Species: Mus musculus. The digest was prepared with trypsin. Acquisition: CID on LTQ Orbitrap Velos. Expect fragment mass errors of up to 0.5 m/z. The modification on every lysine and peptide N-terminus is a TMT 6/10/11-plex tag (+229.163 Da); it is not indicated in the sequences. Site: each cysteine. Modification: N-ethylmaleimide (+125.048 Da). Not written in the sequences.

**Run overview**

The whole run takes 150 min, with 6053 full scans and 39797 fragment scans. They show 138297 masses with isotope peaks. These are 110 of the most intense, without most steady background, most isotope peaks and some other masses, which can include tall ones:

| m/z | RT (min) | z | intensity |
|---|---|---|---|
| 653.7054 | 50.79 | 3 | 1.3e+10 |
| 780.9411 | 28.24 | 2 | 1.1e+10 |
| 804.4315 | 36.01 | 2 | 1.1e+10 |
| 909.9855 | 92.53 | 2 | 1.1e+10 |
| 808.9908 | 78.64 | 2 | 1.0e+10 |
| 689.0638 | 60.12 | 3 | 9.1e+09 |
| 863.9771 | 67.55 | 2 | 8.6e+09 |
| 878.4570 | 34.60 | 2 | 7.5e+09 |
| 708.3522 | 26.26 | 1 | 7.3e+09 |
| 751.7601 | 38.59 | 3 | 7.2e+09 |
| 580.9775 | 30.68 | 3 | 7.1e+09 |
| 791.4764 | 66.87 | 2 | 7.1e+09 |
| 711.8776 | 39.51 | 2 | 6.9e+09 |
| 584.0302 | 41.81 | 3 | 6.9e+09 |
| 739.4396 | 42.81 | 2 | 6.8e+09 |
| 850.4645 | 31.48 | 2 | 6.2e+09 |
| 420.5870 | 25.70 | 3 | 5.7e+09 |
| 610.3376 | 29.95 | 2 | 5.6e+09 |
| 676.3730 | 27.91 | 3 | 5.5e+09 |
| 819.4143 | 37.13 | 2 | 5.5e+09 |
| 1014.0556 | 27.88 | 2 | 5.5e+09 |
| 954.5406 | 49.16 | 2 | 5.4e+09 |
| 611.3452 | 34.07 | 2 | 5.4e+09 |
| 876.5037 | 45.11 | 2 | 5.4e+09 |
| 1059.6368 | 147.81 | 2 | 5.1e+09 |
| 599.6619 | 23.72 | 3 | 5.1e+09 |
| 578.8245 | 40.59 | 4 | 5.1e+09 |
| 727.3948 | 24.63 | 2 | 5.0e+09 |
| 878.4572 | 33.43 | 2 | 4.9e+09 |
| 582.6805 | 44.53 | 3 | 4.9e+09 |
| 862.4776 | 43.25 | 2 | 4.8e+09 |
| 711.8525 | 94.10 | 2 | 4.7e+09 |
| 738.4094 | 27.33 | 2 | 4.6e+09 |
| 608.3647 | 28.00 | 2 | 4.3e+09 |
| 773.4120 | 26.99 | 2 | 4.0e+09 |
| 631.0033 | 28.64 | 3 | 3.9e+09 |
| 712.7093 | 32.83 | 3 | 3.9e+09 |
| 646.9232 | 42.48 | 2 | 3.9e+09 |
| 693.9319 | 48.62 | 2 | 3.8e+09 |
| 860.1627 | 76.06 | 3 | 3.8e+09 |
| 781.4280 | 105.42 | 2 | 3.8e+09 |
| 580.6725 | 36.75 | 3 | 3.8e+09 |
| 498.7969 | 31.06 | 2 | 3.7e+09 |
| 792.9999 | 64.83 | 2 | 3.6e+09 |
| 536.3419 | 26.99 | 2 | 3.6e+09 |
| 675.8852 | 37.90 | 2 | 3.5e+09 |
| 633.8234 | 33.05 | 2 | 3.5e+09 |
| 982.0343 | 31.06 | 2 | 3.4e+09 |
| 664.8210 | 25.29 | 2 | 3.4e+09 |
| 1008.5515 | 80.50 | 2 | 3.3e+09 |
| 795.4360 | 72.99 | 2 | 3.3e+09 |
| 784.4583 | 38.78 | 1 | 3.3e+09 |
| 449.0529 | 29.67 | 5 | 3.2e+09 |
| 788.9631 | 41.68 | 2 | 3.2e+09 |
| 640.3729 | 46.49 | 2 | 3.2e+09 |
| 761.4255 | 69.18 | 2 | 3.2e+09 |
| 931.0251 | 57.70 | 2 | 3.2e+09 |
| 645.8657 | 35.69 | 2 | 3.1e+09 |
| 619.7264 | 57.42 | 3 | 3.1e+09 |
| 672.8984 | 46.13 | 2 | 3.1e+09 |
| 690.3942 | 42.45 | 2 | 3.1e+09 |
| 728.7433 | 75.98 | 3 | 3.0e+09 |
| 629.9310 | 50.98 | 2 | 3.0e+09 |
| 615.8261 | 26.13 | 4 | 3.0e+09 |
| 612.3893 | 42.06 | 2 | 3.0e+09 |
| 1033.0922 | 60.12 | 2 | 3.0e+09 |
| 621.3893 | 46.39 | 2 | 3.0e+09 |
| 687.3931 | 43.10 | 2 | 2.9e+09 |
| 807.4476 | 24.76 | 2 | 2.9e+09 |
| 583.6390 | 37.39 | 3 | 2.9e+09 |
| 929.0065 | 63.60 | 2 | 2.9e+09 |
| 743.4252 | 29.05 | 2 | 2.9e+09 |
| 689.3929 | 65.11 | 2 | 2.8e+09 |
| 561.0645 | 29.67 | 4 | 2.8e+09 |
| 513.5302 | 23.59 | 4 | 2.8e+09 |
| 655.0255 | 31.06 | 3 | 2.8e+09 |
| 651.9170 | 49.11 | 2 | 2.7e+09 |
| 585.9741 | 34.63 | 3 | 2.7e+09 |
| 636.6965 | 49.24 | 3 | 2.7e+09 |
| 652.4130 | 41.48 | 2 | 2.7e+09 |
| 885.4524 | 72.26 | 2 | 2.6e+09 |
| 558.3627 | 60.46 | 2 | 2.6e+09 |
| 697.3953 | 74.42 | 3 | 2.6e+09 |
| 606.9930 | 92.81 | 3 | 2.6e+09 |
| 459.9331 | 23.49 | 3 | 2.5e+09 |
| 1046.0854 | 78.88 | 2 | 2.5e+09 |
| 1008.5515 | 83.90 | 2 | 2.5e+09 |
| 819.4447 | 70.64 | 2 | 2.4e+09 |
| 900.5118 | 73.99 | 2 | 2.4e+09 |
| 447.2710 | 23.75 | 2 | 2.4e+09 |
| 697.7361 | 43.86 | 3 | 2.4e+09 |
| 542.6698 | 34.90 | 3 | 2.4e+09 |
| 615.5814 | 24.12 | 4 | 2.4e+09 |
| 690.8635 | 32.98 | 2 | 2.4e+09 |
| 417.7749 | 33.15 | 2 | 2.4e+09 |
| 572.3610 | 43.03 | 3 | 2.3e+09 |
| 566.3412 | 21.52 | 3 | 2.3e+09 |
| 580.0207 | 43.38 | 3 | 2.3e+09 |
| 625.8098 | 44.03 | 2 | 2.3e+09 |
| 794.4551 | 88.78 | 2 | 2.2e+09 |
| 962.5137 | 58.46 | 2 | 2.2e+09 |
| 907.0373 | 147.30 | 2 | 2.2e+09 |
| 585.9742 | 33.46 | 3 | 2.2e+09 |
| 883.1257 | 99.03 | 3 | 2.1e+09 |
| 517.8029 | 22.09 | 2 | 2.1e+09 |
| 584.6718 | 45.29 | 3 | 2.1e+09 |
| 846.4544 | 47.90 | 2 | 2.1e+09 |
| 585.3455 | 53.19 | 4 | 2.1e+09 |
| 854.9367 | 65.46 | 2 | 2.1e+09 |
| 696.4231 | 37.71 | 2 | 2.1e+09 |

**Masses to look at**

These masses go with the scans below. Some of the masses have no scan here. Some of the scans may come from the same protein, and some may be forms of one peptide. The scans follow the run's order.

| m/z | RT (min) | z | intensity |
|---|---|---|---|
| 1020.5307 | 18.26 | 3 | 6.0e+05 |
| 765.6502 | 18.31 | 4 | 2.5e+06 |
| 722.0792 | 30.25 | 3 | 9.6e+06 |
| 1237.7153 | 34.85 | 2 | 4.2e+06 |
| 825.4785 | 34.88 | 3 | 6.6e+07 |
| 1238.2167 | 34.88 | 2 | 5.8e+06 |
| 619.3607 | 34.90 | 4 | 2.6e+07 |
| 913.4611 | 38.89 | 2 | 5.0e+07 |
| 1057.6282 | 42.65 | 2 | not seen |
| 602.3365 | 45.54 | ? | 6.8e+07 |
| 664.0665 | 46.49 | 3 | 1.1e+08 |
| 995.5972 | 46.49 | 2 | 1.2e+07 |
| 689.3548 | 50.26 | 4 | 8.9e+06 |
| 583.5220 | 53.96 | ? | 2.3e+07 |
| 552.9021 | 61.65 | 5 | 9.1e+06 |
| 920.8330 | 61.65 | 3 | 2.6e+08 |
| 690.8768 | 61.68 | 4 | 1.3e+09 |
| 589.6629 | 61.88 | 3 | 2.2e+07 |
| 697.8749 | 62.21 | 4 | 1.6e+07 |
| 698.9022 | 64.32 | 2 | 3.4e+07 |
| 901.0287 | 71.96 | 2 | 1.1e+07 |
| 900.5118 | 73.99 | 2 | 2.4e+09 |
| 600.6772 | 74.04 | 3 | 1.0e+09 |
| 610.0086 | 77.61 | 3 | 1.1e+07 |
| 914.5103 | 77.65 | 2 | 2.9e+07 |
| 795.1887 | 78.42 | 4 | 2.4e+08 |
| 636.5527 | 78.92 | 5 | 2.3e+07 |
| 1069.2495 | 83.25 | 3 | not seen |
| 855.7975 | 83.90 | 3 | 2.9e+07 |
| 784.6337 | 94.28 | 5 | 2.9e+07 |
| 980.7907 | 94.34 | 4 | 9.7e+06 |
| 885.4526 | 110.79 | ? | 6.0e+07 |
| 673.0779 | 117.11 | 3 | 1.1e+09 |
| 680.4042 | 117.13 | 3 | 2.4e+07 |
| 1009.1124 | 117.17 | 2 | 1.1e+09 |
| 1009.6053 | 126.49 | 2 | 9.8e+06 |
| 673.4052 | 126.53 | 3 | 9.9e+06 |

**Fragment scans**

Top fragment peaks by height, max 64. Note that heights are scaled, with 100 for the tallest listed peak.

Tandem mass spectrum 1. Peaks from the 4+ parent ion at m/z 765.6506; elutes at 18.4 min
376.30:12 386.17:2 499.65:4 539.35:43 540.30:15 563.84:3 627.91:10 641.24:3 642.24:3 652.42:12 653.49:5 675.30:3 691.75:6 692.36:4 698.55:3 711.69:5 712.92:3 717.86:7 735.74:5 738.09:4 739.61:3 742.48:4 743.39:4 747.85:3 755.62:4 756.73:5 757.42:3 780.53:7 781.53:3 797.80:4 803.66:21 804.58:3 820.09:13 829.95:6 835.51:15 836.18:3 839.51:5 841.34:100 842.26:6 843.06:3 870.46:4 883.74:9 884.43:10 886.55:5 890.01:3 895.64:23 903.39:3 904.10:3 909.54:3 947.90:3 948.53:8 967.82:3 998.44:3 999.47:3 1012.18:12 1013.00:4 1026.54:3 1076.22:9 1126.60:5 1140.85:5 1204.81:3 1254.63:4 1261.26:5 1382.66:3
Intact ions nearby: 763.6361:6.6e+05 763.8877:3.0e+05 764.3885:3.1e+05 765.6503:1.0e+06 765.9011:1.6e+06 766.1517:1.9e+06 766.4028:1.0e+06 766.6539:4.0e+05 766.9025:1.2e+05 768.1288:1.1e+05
Proposed peptide: QQQQQQQQQQQQQQQEQLYK
Confidence: very strong
Assigned peaks:
y2+	539.35
y2+ M+1	540.30
b11++	820.09
b14++	1012.18
y3+	652.42
y1+	376.30
b12++	884.43
b8++	627.91
b15++	1076.22
y4+	780.53
b7+	1126.60
y3+ M+1	653.49
b18++	1261.26
y11++	839.51
b5+	870.46
b4+	742.48
b8+	1254.63
y4+ M+1	781.53
b9+	1382.66
y5+	909.54
y12++	903.39

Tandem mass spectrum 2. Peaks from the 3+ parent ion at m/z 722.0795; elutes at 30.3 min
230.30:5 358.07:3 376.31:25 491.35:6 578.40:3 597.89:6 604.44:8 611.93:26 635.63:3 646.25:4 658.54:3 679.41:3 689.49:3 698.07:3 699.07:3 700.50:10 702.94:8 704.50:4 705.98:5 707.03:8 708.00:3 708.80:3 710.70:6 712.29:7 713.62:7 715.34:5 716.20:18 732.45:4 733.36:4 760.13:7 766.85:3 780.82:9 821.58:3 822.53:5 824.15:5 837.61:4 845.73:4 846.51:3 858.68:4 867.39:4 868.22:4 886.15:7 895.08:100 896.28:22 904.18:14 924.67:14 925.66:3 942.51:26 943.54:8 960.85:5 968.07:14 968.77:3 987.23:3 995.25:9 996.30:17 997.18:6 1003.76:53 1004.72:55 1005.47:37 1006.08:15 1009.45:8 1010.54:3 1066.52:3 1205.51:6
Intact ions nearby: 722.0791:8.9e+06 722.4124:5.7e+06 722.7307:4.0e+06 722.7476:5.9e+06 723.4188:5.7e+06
Proposed peptide: SNSQSYIGRPIQLDK
Confidence: very strong
Assigned peaks:
b14++	895.08
y6+	942.51
b9++	611.93
y1+	376.31
y14++	924.67
b12++	780.82
y6+ M+1	943.54
y3+	604.44
b7+	1009.45
y11++	760.13
y2+	491.35
y12++	824.15
b4+	646.25
b13++	837.61
b5+	733.36
y4+	732.45
y13++	867.39
b7+ M+1	1010.54
y8++	578.40
b8+	1066.52

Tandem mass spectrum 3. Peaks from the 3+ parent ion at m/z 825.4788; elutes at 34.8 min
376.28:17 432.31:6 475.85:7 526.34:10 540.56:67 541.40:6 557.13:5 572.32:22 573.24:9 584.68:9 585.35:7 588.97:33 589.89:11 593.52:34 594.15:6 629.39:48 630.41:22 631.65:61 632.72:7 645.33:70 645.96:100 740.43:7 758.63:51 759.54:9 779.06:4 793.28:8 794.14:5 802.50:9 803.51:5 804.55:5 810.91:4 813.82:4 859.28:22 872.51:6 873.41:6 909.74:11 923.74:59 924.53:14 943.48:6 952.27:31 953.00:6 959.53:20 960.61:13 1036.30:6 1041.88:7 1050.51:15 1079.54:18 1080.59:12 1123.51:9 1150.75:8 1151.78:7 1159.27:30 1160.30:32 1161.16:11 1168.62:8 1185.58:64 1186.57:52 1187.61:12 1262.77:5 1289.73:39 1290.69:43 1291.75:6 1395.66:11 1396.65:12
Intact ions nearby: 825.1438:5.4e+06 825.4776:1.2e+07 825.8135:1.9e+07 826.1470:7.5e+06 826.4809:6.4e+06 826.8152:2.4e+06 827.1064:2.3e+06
Proposed peptide: YLKSEPIPESNEGPVK
Confidence: very strong
Assigned peaks:
b7++	645.33
b5++	540.56
y9+	1185.58
b12++	923.74
y9+ M+1	1186.57
b9++	758.63
y4+	629.39
b7+	1289.73
y9++	593.52
b6++	588.97
b13++	952.27
y4+ M+1	630.41
y3+	572.32
b11++	859.28
y7+	959.53
b5+	1079.54
y1+	376.28
b15++	1050.51
y7+ M+1	960.61
y11+ M+1	1396.65
b5+ M+1	1080.59
y11+	1395.66
y3+ M+1	573.24
b4++	475.85
y5-H2O+	740.43
b3++	432.31
y6+	872.51

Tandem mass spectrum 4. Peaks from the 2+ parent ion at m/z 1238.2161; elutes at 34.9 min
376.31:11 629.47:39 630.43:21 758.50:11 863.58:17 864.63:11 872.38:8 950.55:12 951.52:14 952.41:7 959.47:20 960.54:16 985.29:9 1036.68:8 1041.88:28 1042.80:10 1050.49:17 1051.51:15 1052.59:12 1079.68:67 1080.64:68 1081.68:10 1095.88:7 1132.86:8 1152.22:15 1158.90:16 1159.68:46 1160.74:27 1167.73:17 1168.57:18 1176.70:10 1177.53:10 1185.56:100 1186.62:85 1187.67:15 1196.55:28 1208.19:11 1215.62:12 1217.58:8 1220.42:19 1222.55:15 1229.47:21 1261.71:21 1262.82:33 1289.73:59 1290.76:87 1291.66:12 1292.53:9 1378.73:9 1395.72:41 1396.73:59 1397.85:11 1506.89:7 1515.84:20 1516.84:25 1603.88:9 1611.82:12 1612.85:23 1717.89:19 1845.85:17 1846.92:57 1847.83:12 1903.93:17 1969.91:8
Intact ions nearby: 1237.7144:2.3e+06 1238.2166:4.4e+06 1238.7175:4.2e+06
Proposed peptide: YLKSEPIPESNEGPVK picked at isotope +1
Confidence: very strong
Assigned peaks:
y9+	1185.56
y9+ M+1	1186.62
b5+	1079.68
b7+	1289.73
b6-NH3+	1159.68
y11+	1395.72
y4+	629.47
b6-NH3+ M+1	1160.74
a7+	1261.71
y4+ M+1	630.43
y7+	959.47
b9+	1515.84
y9-NH3+	1168.57
b12+	1845.85
b3+	863.58
y7+ M+1	960.54
b4+	950.55
y13+	1611.82
y1+	376.31
y5+	758.50
b3+ M+1	864.63
b6+	1176.70
y14++	985.29
y11-NH3+	1378.73
y6+	872.38
y12-H2O+	1506.89

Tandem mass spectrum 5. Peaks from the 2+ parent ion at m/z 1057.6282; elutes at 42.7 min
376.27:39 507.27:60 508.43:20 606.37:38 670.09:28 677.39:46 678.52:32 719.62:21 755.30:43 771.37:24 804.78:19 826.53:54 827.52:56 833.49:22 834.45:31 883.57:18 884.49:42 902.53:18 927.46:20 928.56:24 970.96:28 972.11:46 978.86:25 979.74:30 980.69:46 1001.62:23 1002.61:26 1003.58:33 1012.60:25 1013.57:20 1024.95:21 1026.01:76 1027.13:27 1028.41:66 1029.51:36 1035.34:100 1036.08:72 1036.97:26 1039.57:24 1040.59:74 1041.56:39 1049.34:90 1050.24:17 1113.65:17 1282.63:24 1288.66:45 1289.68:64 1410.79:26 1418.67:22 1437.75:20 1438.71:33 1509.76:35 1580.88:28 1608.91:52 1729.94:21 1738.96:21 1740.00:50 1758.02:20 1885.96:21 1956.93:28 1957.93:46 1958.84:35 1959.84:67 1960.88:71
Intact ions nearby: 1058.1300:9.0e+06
Proposed peptide: RVLVETEGPAGVAVMK
Confidence: very strong
Assigned peaks:
y2+	507.27
b5+	826.53
y4+	677.39
y11+	1288.66
y1+	376.27
y3+	606.37
b11++	670.09
b7-NH3+	1039.57
y8+	1001.62
y6+	833.49
b15+	1738.96
b12++	719.62
b6+	927.46
b12+	1437.75
y2+ M+1	508.43
b8+	1113.65

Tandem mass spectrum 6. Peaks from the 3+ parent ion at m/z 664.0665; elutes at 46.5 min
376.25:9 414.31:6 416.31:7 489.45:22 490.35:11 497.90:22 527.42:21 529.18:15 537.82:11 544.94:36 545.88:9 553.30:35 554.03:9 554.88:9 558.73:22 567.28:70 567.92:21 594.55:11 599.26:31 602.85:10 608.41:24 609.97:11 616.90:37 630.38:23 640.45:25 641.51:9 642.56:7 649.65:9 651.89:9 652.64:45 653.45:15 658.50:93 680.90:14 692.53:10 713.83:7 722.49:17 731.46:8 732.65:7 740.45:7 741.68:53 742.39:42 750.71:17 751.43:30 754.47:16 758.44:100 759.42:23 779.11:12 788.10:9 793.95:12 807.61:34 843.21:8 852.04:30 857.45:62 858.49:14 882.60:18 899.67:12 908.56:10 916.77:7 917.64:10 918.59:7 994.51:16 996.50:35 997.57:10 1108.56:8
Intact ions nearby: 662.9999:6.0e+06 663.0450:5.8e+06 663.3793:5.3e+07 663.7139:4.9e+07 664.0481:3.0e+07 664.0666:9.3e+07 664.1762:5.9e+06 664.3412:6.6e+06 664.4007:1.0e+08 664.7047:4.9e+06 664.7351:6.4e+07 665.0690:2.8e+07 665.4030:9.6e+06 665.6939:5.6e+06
Proposed peptide: ALLLNQNHVQTLQLR
Confidence: very strong
Assigned peaks:
y6+	758.44
b8++	567.28
y7+	857.45
b9++	616.90
b7+	996.50
b13++	852.04
b4+	640.45
y6+ M+1	759.42
y5+	630.38
y8++	497.90
b3+	527.42
b6+	882.60
b11-H2O++	722.49
y8+	994.51
b5+	754.47
y7+ M+1	858.49
b10++	680.90
b12-H2O++	779.11
b14-H2O++	899.67
b7+ M+1	997.57
b14++	908.56
b4+ M+1	641.51
y9++	554.88
b12++	788.10
y9+	1108.56
b11++	731.46
y3+	416.31
y6-H2O+	740.45
b2+	414.31

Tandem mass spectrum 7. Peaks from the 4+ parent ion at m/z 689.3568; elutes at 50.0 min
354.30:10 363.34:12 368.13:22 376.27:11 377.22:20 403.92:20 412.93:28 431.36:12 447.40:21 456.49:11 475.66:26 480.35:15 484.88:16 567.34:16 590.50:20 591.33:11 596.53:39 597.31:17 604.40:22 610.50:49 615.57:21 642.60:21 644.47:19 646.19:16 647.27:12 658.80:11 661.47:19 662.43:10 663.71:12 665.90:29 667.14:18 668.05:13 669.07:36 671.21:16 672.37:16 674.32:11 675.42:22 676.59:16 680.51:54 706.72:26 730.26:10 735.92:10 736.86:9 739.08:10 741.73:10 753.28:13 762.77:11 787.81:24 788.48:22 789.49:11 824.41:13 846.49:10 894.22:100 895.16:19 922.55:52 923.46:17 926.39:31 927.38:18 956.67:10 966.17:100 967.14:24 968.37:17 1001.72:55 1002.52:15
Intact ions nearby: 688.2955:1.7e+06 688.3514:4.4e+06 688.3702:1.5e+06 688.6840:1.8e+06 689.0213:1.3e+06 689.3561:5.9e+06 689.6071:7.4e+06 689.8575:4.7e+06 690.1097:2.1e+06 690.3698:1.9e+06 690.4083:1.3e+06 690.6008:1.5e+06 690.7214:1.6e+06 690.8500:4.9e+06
Proposed peptide: LHSWASGPDYQKPTMGSMFR
Confidence: very strong
Assigned peaks:
y15++	966.17
y13++	894.22
y16++	1001.72
y14++	922.55
b12+++	610.50
y13+++	596.53
y8+	926.39
b5++	412.93
y10++	706.72
y11++	787.81
b4++	377.22
y8+ M+1	927.38
b3+	567.34
b7++	484.88
b2+	480.35
b5+	824.41
b6++	456.49

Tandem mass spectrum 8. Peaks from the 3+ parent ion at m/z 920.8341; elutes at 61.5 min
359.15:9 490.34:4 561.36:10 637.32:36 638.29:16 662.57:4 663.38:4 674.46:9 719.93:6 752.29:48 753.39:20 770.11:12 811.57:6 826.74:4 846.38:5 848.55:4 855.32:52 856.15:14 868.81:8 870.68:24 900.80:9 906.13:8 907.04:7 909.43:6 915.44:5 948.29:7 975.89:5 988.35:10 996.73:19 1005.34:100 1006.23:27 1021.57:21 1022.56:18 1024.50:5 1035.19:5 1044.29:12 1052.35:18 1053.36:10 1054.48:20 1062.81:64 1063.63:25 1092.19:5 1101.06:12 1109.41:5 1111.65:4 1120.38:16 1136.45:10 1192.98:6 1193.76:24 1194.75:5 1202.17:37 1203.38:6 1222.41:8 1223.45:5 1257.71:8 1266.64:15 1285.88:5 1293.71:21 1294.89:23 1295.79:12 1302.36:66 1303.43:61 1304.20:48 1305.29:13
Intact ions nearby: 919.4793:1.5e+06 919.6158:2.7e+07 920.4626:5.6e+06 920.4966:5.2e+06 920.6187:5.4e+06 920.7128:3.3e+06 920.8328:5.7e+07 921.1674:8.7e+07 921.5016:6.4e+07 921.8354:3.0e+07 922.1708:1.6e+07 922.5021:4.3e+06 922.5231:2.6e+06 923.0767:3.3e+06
Proposed peptide: EYDDNGEGITIFRPLHLANK
Confidence: very strong
Assigned peaks:
y16++	1005.34
y17++	1062.81
y13++	855.32
b4+	752.29
b3+	637.32
b13++	870.68
y7+	1021.57
b4+ M+1	753.39
b7+	1052.35
y18++	1120.38
b3+ M+1	638.29
y11++	770.11
b16++	1044.29
b17++	1101.06
b18++	1136.45
b7+ M+1	1053.36
y3+	561.36
y4+	674.46
b1+	359.15
b9+	1222.41
y15++	948.29
y5+	811.57
b8+	1109.41
b9+ M+1	1223.45
y2+	490.34
y12++	826.74

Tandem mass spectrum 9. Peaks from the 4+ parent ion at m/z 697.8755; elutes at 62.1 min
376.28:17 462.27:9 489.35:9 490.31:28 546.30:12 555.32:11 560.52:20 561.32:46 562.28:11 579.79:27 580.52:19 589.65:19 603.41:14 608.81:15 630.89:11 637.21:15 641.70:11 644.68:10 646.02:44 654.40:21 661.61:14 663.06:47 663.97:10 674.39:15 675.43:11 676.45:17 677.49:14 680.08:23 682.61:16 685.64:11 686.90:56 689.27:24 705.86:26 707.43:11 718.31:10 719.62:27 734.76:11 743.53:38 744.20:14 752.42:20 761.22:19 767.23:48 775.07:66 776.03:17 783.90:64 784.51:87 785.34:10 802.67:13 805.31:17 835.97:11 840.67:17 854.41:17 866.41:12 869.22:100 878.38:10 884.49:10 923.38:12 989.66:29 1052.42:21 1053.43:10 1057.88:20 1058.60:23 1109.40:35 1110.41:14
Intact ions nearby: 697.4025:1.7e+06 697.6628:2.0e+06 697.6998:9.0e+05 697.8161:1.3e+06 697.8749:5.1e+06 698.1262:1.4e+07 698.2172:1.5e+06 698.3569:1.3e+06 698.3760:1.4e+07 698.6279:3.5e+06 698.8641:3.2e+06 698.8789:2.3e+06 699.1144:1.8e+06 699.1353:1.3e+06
Against scan 8, this peptide measures about 27.99 Da heavier. The peaks in common include that scan's b3+, b7+, b8+, y2+, y3+ and y4+. Shifted by that mass, divided by the ion's charge: that scan's b13++ to 884.49, y11++ to 783.90, y12++ to 840.67, y13++ to 869.22.
Proposed peptide: EYDDNGEGIT[Formyl]IFRPLHLANK
Confidence: strong
Assigned peaks:
y13++	869.22
y11-H2O++	775.07
y11++	783.90
b18+++	767.23
y9++	663.06
y3+	561.32
b17+++	743.53
b8+	1109.40
b15++	989.66
y2+	490.31
y10++	719.62
b7+	1052.42
y12++	840.67
y1+	376.28
b10++	676.45
y4+	674.39
b3+	637.21
b8+ M+1	1110.41
b6+	923.38
b5+	866.41
y3+ M+1	562.28
b7+ M+1	1053.43
b13++	884.49

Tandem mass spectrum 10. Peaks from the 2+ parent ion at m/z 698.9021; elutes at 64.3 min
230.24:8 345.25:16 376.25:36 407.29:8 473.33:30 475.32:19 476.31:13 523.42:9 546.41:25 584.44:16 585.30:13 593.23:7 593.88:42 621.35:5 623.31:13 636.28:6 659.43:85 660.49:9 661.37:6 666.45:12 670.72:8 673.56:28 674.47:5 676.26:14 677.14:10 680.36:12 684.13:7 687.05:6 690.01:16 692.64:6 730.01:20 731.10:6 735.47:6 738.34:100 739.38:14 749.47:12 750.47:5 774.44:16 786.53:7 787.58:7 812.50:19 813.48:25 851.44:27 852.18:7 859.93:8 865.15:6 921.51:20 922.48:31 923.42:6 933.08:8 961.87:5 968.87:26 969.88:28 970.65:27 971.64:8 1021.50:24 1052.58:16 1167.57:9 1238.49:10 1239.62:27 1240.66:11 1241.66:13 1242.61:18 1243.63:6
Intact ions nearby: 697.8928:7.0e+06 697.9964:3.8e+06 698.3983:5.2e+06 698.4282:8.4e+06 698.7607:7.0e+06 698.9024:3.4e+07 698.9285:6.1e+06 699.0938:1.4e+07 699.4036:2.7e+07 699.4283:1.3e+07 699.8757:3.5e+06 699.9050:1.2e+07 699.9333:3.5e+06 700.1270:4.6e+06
Proposed peptide: DMFDIAVK
Confidence: very strong
Assigned peaks:
b4+	738.34
y4+	659.43
y1+	376.25
b6+	922.48
b5+	851.44
y3+	546.41
b7+	1021.50
y6+	921.51
y2+	475.32
p-H2O++	690.01
y5+	774.44
b1+	345.25
y7+	1052.58
b4+ M+1	739.38
b3+	623.31
y4+ M+1	660.49
b6+ M+1	923.42

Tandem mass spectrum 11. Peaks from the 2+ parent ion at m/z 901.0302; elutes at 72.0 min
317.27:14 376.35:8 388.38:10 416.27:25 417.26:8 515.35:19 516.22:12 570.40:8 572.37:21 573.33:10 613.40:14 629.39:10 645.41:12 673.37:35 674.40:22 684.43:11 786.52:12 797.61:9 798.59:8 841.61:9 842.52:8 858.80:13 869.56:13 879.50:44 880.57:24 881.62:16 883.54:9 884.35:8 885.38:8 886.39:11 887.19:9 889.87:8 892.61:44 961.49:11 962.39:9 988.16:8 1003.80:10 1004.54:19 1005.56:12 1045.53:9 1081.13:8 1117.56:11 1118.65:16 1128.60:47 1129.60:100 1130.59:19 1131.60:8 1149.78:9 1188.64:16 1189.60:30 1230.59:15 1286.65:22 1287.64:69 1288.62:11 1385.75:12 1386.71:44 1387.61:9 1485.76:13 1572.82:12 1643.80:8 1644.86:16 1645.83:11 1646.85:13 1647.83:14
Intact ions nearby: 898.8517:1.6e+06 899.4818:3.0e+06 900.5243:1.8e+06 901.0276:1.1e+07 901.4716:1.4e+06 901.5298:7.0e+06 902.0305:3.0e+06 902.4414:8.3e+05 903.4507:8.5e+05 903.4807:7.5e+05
Proposed peptide: SVVGTPAYLAPEVLR
Confidence: very strong
Assigned peaks:
y10+	1128.60
b5+	673.37
b2+	416.27
y12+	1286.65
b4+	572.37
b3+	515.35
b8+	1004.54
b10+	1188.64
b1+	317.27
y5+	613.40
b8+ M+1	1005.56
y13+	1385.75
a5+	645.41
y6+	684.43
b9+	1117.56
a2+	388.38
b4+ M+1	573.33
b7+	841.61
y7+	797.61
b2+ M+1	417.26

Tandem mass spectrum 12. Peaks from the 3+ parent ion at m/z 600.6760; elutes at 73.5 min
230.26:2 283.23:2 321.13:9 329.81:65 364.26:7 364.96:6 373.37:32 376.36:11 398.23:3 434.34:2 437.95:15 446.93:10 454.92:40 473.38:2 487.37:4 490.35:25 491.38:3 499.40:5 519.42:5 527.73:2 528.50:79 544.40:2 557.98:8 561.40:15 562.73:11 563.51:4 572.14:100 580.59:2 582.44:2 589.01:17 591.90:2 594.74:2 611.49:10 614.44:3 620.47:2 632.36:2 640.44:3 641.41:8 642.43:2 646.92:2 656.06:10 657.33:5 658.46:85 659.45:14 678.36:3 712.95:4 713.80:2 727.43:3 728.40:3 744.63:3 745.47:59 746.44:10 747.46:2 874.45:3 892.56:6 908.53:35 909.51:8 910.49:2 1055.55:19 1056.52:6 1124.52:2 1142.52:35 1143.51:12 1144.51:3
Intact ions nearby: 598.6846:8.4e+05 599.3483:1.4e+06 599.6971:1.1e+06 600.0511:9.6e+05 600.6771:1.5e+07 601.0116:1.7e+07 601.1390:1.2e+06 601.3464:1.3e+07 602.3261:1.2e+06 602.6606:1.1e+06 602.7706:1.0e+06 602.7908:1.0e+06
Proposed peptide: GFPTIYFSPANK
Confidence: very strong
Assigned peaks:
b8++	572.14
y4+	658.46
y7++ or b7++	528.50
y4++	329.81
y5+ or b5+	745.47
b6++	454.92
b6+	908.53
b8+	1142.52
y5++ or b5++	373.37
y2+	490.35
y7+ or b7+	1055.55
y6-H2O++	437.95
y3+	561.40
y4+ M+1	659.45
b8+ M+1	1143.51
y1+	376.36
b8-H2O++	562.73
y6++	446.93
b10++	656.06
b9-H2O++	611.49
y4-NH3+	641.41
b6+ M+1	909.51
y6+	892.56
b11++	712.95
b4-H2O+	614.44
y2+ M+1	491.38
y4-H2O+	640.44
b10-H2O++	646.92
b4+	632.36
y2-NH3+	473.38
b9++	620.47
y3-NH3+	544.40
b2+	434.34
y4-NH3+ M+1	642.43

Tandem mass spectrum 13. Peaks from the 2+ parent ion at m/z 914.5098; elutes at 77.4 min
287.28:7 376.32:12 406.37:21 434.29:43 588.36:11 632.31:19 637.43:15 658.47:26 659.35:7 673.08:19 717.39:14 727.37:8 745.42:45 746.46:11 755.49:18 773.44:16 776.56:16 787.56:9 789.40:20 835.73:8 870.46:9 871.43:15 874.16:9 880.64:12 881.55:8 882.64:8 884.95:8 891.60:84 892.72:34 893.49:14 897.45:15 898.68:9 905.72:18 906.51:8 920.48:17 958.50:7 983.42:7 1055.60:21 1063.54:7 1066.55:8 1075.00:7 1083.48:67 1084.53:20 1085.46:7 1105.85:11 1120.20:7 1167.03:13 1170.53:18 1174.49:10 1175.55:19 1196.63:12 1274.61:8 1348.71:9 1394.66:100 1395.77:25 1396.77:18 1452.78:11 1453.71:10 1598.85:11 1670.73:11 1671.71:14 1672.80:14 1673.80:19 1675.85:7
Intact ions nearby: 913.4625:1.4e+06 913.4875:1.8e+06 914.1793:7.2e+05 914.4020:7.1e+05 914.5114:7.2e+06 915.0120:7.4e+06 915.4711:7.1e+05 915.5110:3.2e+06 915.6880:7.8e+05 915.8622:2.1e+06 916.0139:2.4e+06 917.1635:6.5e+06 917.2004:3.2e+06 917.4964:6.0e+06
Compared with scan 12, the neutral mass is about 28.00 Da heavier. Shared peaks include that scan's b2+, b4+, y1+ and y4+. Moved by the same mass: that scan's b8+ to 1170.53, y6+ to 920.48.
Proposed peptide: GFPTIYFS[Formyl]PANK
Confidence: strong
Assigned peaks:
y10+	1394.66
y7+	1083.48
b5+	745.42
b2+	434.29
y4+	658.47
y10+ M+1	1395.77
b7+	1055.60
a2+	406.37
y7+ M+1	1084.53
b4+	632.31
y5-H2O+	755.49
p-H2O++	905.72
b8+	1170.53
y6+	920.48
y5+	773.44
a5+	717.39
y8+	1196.63
y1+	376.32
b11+	1452.78
b5+ M+1	746.46
b11+ M+1	1453.71
y7-NH3+	1066.55
b5-H2O+	727.37
b1+	287.28
y4+ M+1	659.35

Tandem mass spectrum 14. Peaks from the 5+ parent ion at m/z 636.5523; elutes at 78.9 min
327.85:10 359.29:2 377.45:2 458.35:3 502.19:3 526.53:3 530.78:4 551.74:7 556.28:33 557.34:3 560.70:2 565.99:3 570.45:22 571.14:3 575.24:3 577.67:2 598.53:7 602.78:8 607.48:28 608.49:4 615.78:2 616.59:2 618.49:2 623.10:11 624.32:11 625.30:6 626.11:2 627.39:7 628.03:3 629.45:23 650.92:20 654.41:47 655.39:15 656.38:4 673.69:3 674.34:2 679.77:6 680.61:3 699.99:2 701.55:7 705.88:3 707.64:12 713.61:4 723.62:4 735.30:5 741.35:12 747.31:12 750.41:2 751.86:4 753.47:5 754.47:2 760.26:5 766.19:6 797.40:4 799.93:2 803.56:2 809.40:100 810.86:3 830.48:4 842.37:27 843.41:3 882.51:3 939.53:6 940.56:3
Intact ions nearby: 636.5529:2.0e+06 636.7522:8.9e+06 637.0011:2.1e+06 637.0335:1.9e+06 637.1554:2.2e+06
Proposed peptide: KTFSHELSDFGLESTTGEVPVVAIR picked at isotope +1
Confidence: very strong
Assigned peaks:
b18+++	809.40
y6+	654.41
b19+++	842.37
b13+++	650.92
y6+ M+1	655.39
y6++	327.85
y9+	939.53
y7+	753.47
y4+	458.35
y9+ M+1	940.56
y8+	882.51
y7+ M+1	754.47

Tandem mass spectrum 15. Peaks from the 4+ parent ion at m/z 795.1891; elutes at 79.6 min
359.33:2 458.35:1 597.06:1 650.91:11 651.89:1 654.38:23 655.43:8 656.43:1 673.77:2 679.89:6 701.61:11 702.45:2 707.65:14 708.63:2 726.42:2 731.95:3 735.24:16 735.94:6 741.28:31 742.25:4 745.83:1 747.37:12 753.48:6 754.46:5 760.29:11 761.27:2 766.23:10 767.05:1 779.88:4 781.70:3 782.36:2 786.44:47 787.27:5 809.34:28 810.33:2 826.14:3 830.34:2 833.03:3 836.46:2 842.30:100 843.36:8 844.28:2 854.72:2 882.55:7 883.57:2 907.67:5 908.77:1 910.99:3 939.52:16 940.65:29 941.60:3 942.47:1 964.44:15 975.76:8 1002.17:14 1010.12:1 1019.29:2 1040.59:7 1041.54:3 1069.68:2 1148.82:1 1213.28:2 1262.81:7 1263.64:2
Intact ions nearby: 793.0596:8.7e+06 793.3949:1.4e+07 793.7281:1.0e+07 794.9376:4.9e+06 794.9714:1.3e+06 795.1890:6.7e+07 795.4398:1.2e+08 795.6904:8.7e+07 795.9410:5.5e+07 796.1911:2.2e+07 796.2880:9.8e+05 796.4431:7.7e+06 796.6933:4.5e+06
Proposed peptide: KTFSHELSDFGLESTTGEVPVVAIR
Confidence: very strong
Assigned peaks:
b19+++	842.30
b22+++	940.65
b18+++	809.34
y6+	654.38
y9+	939.52
b23+++	964.44
b24+++	1002.17
b13+++	650.91
b17+++	766.23
b13++	975.76
y6+ M+1	655.43
b19++	1262.81
y10+	1040.59
y8+	882.55
y14++	735.94
y7+	753.48
b10++	826.14
b12++	910.99
b14++	1019.29
b18++	1213.28
y8+ M+1	883.57

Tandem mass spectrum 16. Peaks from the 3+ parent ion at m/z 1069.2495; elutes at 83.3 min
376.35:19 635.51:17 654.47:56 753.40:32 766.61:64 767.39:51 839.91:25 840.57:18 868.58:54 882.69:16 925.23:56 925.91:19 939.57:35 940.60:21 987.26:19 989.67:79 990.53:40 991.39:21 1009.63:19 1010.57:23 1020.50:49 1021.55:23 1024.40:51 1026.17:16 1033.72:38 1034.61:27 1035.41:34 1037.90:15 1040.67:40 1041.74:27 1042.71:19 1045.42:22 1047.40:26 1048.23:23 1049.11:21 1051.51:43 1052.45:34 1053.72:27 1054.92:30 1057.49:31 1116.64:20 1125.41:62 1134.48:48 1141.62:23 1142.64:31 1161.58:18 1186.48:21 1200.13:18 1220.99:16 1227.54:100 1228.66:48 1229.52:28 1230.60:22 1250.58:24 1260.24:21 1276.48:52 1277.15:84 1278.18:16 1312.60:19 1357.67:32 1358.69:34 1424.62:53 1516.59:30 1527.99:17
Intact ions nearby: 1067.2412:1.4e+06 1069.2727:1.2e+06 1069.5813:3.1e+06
Against scan 15, the neutral mass is about 28.00 Da heavier. Recurring here: that scan's y6+, y7+, y8+, y9+ and y10+. Shifted by that mass, divided by the ion's charge: that scan's b10++ to 839.91, b12++ to 925.23, b13++ to 989.67, b18++ to 1227.54, b19++ to 1277.15.
Proposed peptide: KTFSHELS[Formyl]DFGLESTTGEVPVVAIR
Confidence: weak
Other candidates: KTFS[Formyl]HELSDFGLESTTGEVPVVAIR (very weak); KT[Formyl]FSHELSDFGLESTTGEVPVVAIR (very weak)
Too few site-determining ions to place the modification firmly.
Assigned peaks, assuming the first:
b18++	1227.54
b19++	1277.15
b13++	989.67
b9++	766.61
b12++	925.23
y6+	654.47
b11++	868.58
b22++	1424.62
b16++	1134.48
y10+	1040.67
y9+	939.57
y13+ M+1	1358.69
y7+	753.40
y13+	1357.67
y21++	1142.64
b24++	1516.59
y10+ M+1	1041.74
b10++	839.91
y23-H2O++	1250.58
y11+	1141.62
y9+ M+1	940.60
y22++	1186.48
y19++	1009.63
y15+	1527.99
y8+	882.69

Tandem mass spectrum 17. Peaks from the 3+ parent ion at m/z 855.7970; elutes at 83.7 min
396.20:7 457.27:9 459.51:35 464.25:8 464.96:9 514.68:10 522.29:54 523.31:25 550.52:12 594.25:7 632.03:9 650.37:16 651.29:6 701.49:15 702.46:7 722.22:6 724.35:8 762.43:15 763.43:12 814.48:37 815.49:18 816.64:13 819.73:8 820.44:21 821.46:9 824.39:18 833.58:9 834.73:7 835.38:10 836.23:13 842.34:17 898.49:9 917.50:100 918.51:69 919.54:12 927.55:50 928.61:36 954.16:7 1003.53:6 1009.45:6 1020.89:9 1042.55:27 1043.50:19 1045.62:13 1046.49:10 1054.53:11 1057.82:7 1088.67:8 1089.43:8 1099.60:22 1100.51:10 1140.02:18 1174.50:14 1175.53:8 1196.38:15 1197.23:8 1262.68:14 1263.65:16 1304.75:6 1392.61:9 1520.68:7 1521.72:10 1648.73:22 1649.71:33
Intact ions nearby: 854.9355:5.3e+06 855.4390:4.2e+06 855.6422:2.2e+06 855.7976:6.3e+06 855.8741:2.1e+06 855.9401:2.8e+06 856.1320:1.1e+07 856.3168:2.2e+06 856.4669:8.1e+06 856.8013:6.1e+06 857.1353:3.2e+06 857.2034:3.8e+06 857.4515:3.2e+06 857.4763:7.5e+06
Proposed peptide: NLPFLIDGYEEQPGLQPHIR
Confidence: very strong
Assigned peaks:
y8+	917.50
y8+ M+1	918.51
y4+	522.29
b6+	927.55
b5+	814.48
b6+ M+1	928.61
y8++	459.51
b7+	1042.55
y4+ M+1	523.31
b8+	1099.60
b12+	1648.73
y7+	820.44
b7+ M+1	1043.50
b5+ M+1	815.49
b18++	1140.02
y5+	650.37
b4+	701.49
b19++	1196.38
y13++	762.43
y10+	1174.50
b9+	1262.68
y9+	1045.62
y6+	763.43
b8+ M+1	1100.51
y9+ M+1	1046.49
b2+	457.27
y7+ M+1	821.46
b9++	632.03
b6++	464.25
y10+ M+1	1175.53
y14++	819.73
b11+	1520.68
b4+ M+1	702.46
y5+ M+1	651.29

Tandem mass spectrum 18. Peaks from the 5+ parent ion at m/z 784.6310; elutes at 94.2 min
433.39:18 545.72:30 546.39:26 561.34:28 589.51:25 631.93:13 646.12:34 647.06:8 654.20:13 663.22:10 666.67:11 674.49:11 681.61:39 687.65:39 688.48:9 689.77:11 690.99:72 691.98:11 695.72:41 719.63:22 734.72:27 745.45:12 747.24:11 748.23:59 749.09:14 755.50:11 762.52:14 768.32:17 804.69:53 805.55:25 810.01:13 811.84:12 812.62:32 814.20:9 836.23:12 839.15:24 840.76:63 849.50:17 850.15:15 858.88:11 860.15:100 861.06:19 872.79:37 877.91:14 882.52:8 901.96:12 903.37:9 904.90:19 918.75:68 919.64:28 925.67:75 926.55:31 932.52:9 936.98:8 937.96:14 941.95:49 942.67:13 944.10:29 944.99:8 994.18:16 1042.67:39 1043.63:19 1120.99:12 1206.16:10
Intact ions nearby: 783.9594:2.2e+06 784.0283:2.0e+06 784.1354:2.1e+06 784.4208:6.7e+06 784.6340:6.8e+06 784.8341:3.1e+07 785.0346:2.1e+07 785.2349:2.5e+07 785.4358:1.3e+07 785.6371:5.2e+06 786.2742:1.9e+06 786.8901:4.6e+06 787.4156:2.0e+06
Proposed peptide: KFIQDSIFGLCPHMTEDNKDLIQGK
Confidence: very strong
Assigned peaks:
y11++	860.15
y12++	925.67
b13+++	690.99
b11++	918.75
b9++	748.23
b10++	804.69
y14+++	695.72
y8++	687.65
y14++	1042.67
b7++	646.12
y20+++	944.10
y3+	561.34
b6++	589.51
b8++	719.63
y2+	433.39
y13++	994.18
y4+	674.49

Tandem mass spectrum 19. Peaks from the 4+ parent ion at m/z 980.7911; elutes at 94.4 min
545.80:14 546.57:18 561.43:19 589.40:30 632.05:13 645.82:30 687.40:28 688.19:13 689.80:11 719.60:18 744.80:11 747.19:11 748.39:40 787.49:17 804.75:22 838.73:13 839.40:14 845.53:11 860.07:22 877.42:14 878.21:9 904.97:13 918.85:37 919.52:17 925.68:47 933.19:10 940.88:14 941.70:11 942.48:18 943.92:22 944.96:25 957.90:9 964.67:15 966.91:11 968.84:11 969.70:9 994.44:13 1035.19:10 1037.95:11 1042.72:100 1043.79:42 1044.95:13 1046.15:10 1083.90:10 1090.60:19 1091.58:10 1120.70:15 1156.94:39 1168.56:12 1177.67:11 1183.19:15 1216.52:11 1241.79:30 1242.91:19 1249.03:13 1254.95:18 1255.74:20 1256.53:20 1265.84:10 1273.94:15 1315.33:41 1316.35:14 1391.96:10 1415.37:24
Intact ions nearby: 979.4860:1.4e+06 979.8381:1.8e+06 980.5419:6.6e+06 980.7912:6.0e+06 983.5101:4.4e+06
Proposed peptide: KFIQDSIFGLCPHMTEDNKDLIQGK picked at isotope +1
Confidence: very strong
Assigned peaks:
y14++	1042.72
y12++	925.68
y18++	1315.33
b9++	748.39
y15++	1156.94
b11++	918.85
y17++	1241.79
b7++	645.82
b6++	589.40
y20++	1415.37
b10++	804.75
y3+	561.43
b5+	1090.60
b8++	719.60
y5+	787.49
b17++	1273.94
b5++	545.80
y18+++	877.42
y13++	994.44
b16++	1216.52
b6+	1177.67
b5+ M+1	1091.58

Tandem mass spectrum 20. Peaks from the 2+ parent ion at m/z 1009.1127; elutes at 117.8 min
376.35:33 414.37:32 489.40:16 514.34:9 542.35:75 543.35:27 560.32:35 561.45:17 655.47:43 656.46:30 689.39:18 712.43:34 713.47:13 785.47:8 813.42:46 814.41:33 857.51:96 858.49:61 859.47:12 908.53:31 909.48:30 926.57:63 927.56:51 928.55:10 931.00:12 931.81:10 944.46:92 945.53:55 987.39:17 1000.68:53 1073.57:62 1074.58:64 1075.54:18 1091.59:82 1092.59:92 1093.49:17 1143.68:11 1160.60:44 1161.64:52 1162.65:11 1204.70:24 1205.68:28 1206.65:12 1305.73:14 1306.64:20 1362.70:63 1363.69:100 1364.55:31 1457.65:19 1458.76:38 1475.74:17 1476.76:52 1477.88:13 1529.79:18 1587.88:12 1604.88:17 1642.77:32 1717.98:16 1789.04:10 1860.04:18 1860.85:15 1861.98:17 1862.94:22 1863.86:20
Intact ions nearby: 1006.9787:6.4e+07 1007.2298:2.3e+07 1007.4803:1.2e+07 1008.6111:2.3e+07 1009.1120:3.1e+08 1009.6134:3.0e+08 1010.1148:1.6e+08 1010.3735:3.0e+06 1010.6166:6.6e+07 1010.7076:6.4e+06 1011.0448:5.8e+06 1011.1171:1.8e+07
Proposed peptide: ALQLGTLFSPAEALK
Confidence: very strong
Assigned peaks:
y6+	857.51
y7+	944.46
y8+	1091.59
b3+	542.35
y11+	1362.70
b7+	926.57
b8+	1073.57
y6+ M+1	858.49
y7+ M+1	945.53
b6+	813.42
b9+	1160.60
b4+	655.47
y3+	560.32
b5+	712.43
y1+	376.35
b2+	414.37
b7-H2O+	908.53
y9+	1204.70
b12+	1457.65
y4+	689.39
y12+	1475.74
y3+ M+1	561.45
y2+	489.40
y10+	1305.73
b5+ M+1	713.47
b9-NH3+	1143.68
a3+	514.34
a6+	785.47

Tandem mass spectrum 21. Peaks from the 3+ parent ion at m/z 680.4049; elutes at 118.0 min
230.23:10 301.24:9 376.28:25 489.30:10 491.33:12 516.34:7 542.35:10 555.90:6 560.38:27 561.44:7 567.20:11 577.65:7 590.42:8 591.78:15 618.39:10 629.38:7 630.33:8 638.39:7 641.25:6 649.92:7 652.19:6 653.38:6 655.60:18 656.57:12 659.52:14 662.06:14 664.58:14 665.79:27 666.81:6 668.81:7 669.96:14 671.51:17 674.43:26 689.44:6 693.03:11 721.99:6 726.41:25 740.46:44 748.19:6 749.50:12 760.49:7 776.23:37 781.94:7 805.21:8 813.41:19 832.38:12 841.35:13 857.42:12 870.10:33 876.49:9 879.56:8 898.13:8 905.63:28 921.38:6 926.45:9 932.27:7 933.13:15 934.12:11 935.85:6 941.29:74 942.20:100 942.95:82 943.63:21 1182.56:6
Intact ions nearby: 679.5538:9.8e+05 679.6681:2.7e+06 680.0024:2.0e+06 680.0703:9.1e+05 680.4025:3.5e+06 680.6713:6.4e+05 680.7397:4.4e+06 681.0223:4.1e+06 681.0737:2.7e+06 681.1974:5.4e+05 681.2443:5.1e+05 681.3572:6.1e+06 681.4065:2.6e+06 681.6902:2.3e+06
Proposed peptide: none found

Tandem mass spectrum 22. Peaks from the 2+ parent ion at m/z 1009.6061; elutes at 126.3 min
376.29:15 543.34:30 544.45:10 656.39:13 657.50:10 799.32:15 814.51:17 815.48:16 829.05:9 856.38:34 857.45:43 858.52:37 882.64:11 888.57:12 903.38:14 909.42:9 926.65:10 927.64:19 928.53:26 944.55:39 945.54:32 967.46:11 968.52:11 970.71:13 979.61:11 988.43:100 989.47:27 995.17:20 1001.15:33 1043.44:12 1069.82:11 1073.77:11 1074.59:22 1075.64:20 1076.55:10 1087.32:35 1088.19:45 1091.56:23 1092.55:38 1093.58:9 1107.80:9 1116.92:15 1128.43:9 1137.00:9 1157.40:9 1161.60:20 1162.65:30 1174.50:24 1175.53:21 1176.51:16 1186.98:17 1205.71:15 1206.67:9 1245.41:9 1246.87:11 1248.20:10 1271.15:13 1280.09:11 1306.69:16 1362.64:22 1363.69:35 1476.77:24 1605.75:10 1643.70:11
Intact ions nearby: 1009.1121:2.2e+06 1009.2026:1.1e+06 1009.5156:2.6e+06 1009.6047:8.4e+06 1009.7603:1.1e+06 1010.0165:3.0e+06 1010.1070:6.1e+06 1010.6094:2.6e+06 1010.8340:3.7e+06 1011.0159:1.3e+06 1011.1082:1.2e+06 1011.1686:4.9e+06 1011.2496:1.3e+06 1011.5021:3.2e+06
Relative to scan 20, this peptide measures about 0.99 Da heavier. The peaks in common include scan 20's y1+, y6+, y7+, y8+ and y11+.
Proposed peptide: ALQ[Deamidated]LGTLFSPAEALK
Confidence: strong
Assigned peaks:
y6+	857.45
y7+	944.55
b3+ or y3-NH3+	543.34
y8+	1091.56
b8+	1074.59
y11+	1362.64
b9+	1161.60
b7+	927.64
b6+	814.51
y1+	376.29
b4+	656.39
b7-H2O+	909.42

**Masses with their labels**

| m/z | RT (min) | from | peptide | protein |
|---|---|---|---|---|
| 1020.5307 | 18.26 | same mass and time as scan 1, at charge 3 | QQQQQQQQQQQQQQQEQLYK | Prrc2b |
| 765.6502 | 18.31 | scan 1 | QQQQQQQQQQQQQQQEQLYK | Prrc2b |
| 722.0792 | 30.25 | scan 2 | SNSQSYIGRPIQLDK | Prkd1 |
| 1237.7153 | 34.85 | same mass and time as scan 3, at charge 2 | YLKSEPIPESNEGPVK | Pdia3 |
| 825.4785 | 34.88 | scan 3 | YLKSEPIPESNEGPVK | Pdia3 |
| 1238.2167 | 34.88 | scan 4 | YLKSEPIPESNEGPVK picked at isotope +1 | Pdia3 |
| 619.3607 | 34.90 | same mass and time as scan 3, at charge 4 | YLKSEPIPESNEGPVK | Pdia3 |
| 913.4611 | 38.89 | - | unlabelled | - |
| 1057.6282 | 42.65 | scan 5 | RVLVETEGPAGVAVMK | Eci1 |
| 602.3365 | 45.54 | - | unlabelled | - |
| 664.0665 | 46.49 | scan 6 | ALLLNQNHVQTLQLR | Ttc13 |
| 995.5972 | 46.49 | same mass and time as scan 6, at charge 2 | ALLLNQNHVQTLQLR | Ttc13 |
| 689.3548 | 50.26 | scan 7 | LHSWASGPDYQKPTMGSMFR | Prrc2b |
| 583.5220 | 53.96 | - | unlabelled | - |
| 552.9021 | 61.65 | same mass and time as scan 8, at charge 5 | EYDDNGEGITIFRPLHLANK | Pdia3 |
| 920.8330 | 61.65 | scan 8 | EYDDNGEGITIFRPLHLANK | Pdia3 |
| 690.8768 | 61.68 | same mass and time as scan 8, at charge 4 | EYDDNGEGITIFRPLHLANK | Pdia3 |
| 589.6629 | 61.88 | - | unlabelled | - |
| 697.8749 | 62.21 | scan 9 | EYDDNGEGIT[Formyl]IFRPLHLANK | Pdia3 |
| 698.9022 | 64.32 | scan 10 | DMFDIAVK | Ttc13 |
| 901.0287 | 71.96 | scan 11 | SVVGTPAYLAPEVLR | Prkd1 (or a close relative) |
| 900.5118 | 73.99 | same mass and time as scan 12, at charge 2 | GFPTIYFSPANK | Pdia3 |
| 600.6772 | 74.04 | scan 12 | GFPTIYFSPANK | Pdia3 |
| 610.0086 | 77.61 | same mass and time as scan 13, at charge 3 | GFPTIYFS[Formyl]PANK | Pdia3 |
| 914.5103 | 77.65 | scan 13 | GFPTIYFS[Formyl]PANK | Pdia3 |
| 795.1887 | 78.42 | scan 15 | KTFSHELSDFGLESTTGEVPVVAIR | Pdia3 |
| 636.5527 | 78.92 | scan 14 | KTFSHELSDFGLESTTGEVPVVAIR picked at isotope +1 | Pdia3 |
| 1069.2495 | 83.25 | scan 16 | KTFSHELS[Formyl]DFGLESTTGEVPVVAIR (site uncertain) | Pdia3 |
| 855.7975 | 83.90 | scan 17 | NLPFLIDGYEEQPGLQPHIR | Ttc13 |
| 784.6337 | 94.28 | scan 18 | KFIQDSIFGLCPHMTEDNKDLIQGK | Pdia3 |
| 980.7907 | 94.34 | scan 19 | KFIQDSIFGLCPHMTEDNKDLIQGK picked at isotope +1 | Pdia3 |
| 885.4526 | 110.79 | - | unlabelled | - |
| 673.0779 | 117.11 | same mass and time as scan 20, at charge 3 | ALQLGTLFSPAEALK | Eci1 |
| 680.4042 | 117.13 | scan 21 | unlabelled | - |
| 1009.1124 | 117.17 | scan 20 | ALQLGTLFSPAEALK | Eci1 |
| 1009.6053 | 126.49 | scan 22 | ALQ[Deamidated]LGTLFSPAEALK | Eci1 |
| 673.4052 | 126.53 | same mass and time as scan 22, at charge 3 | ALQ[Deamidated]LGTLFSPAEALK | Eci1 |

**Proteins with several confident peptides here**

- Scans 1 and 7: 2 peptides of Protein PRRC2B (Prrc2b, Q7TPM1). These scans cover residues 457-476 and 640-659 of its 1486 residues.
- Scans 2 and 11: 2 peptides of Serine/threonine-protein kinase D1 (Prkd1, Q62101). These scans cover residues 253-267 and 748-762 of its 918 residues. 1 of the peptides could also come from a close relative.
- Scans 3, 4, 8, 9, 12, 13, 14, 15, 16, 18 and 19: 5 peptides of Protein disulfide-isomerase A3 (Pdia3, P27773). These scans cover residues 195-214, 234-258, 305-329, 364-379 and 449-460 of its 505 residues.
- Scans 5, 20 and 22: 2 peptides of Enoyl-CoA delta isomerase 1, mitochondrial (Eci1, P42125). These scans cover residues 33-48 and 192-206 of its 289 residues.
- Scans 6, 10 and 17: 3 peptides of Tetratricopeptide repeat domain 13 (Ttc13, A0A1L1SSC7). These scans cover residues 328-342, 452-471 and 549-556 of its 844 residues.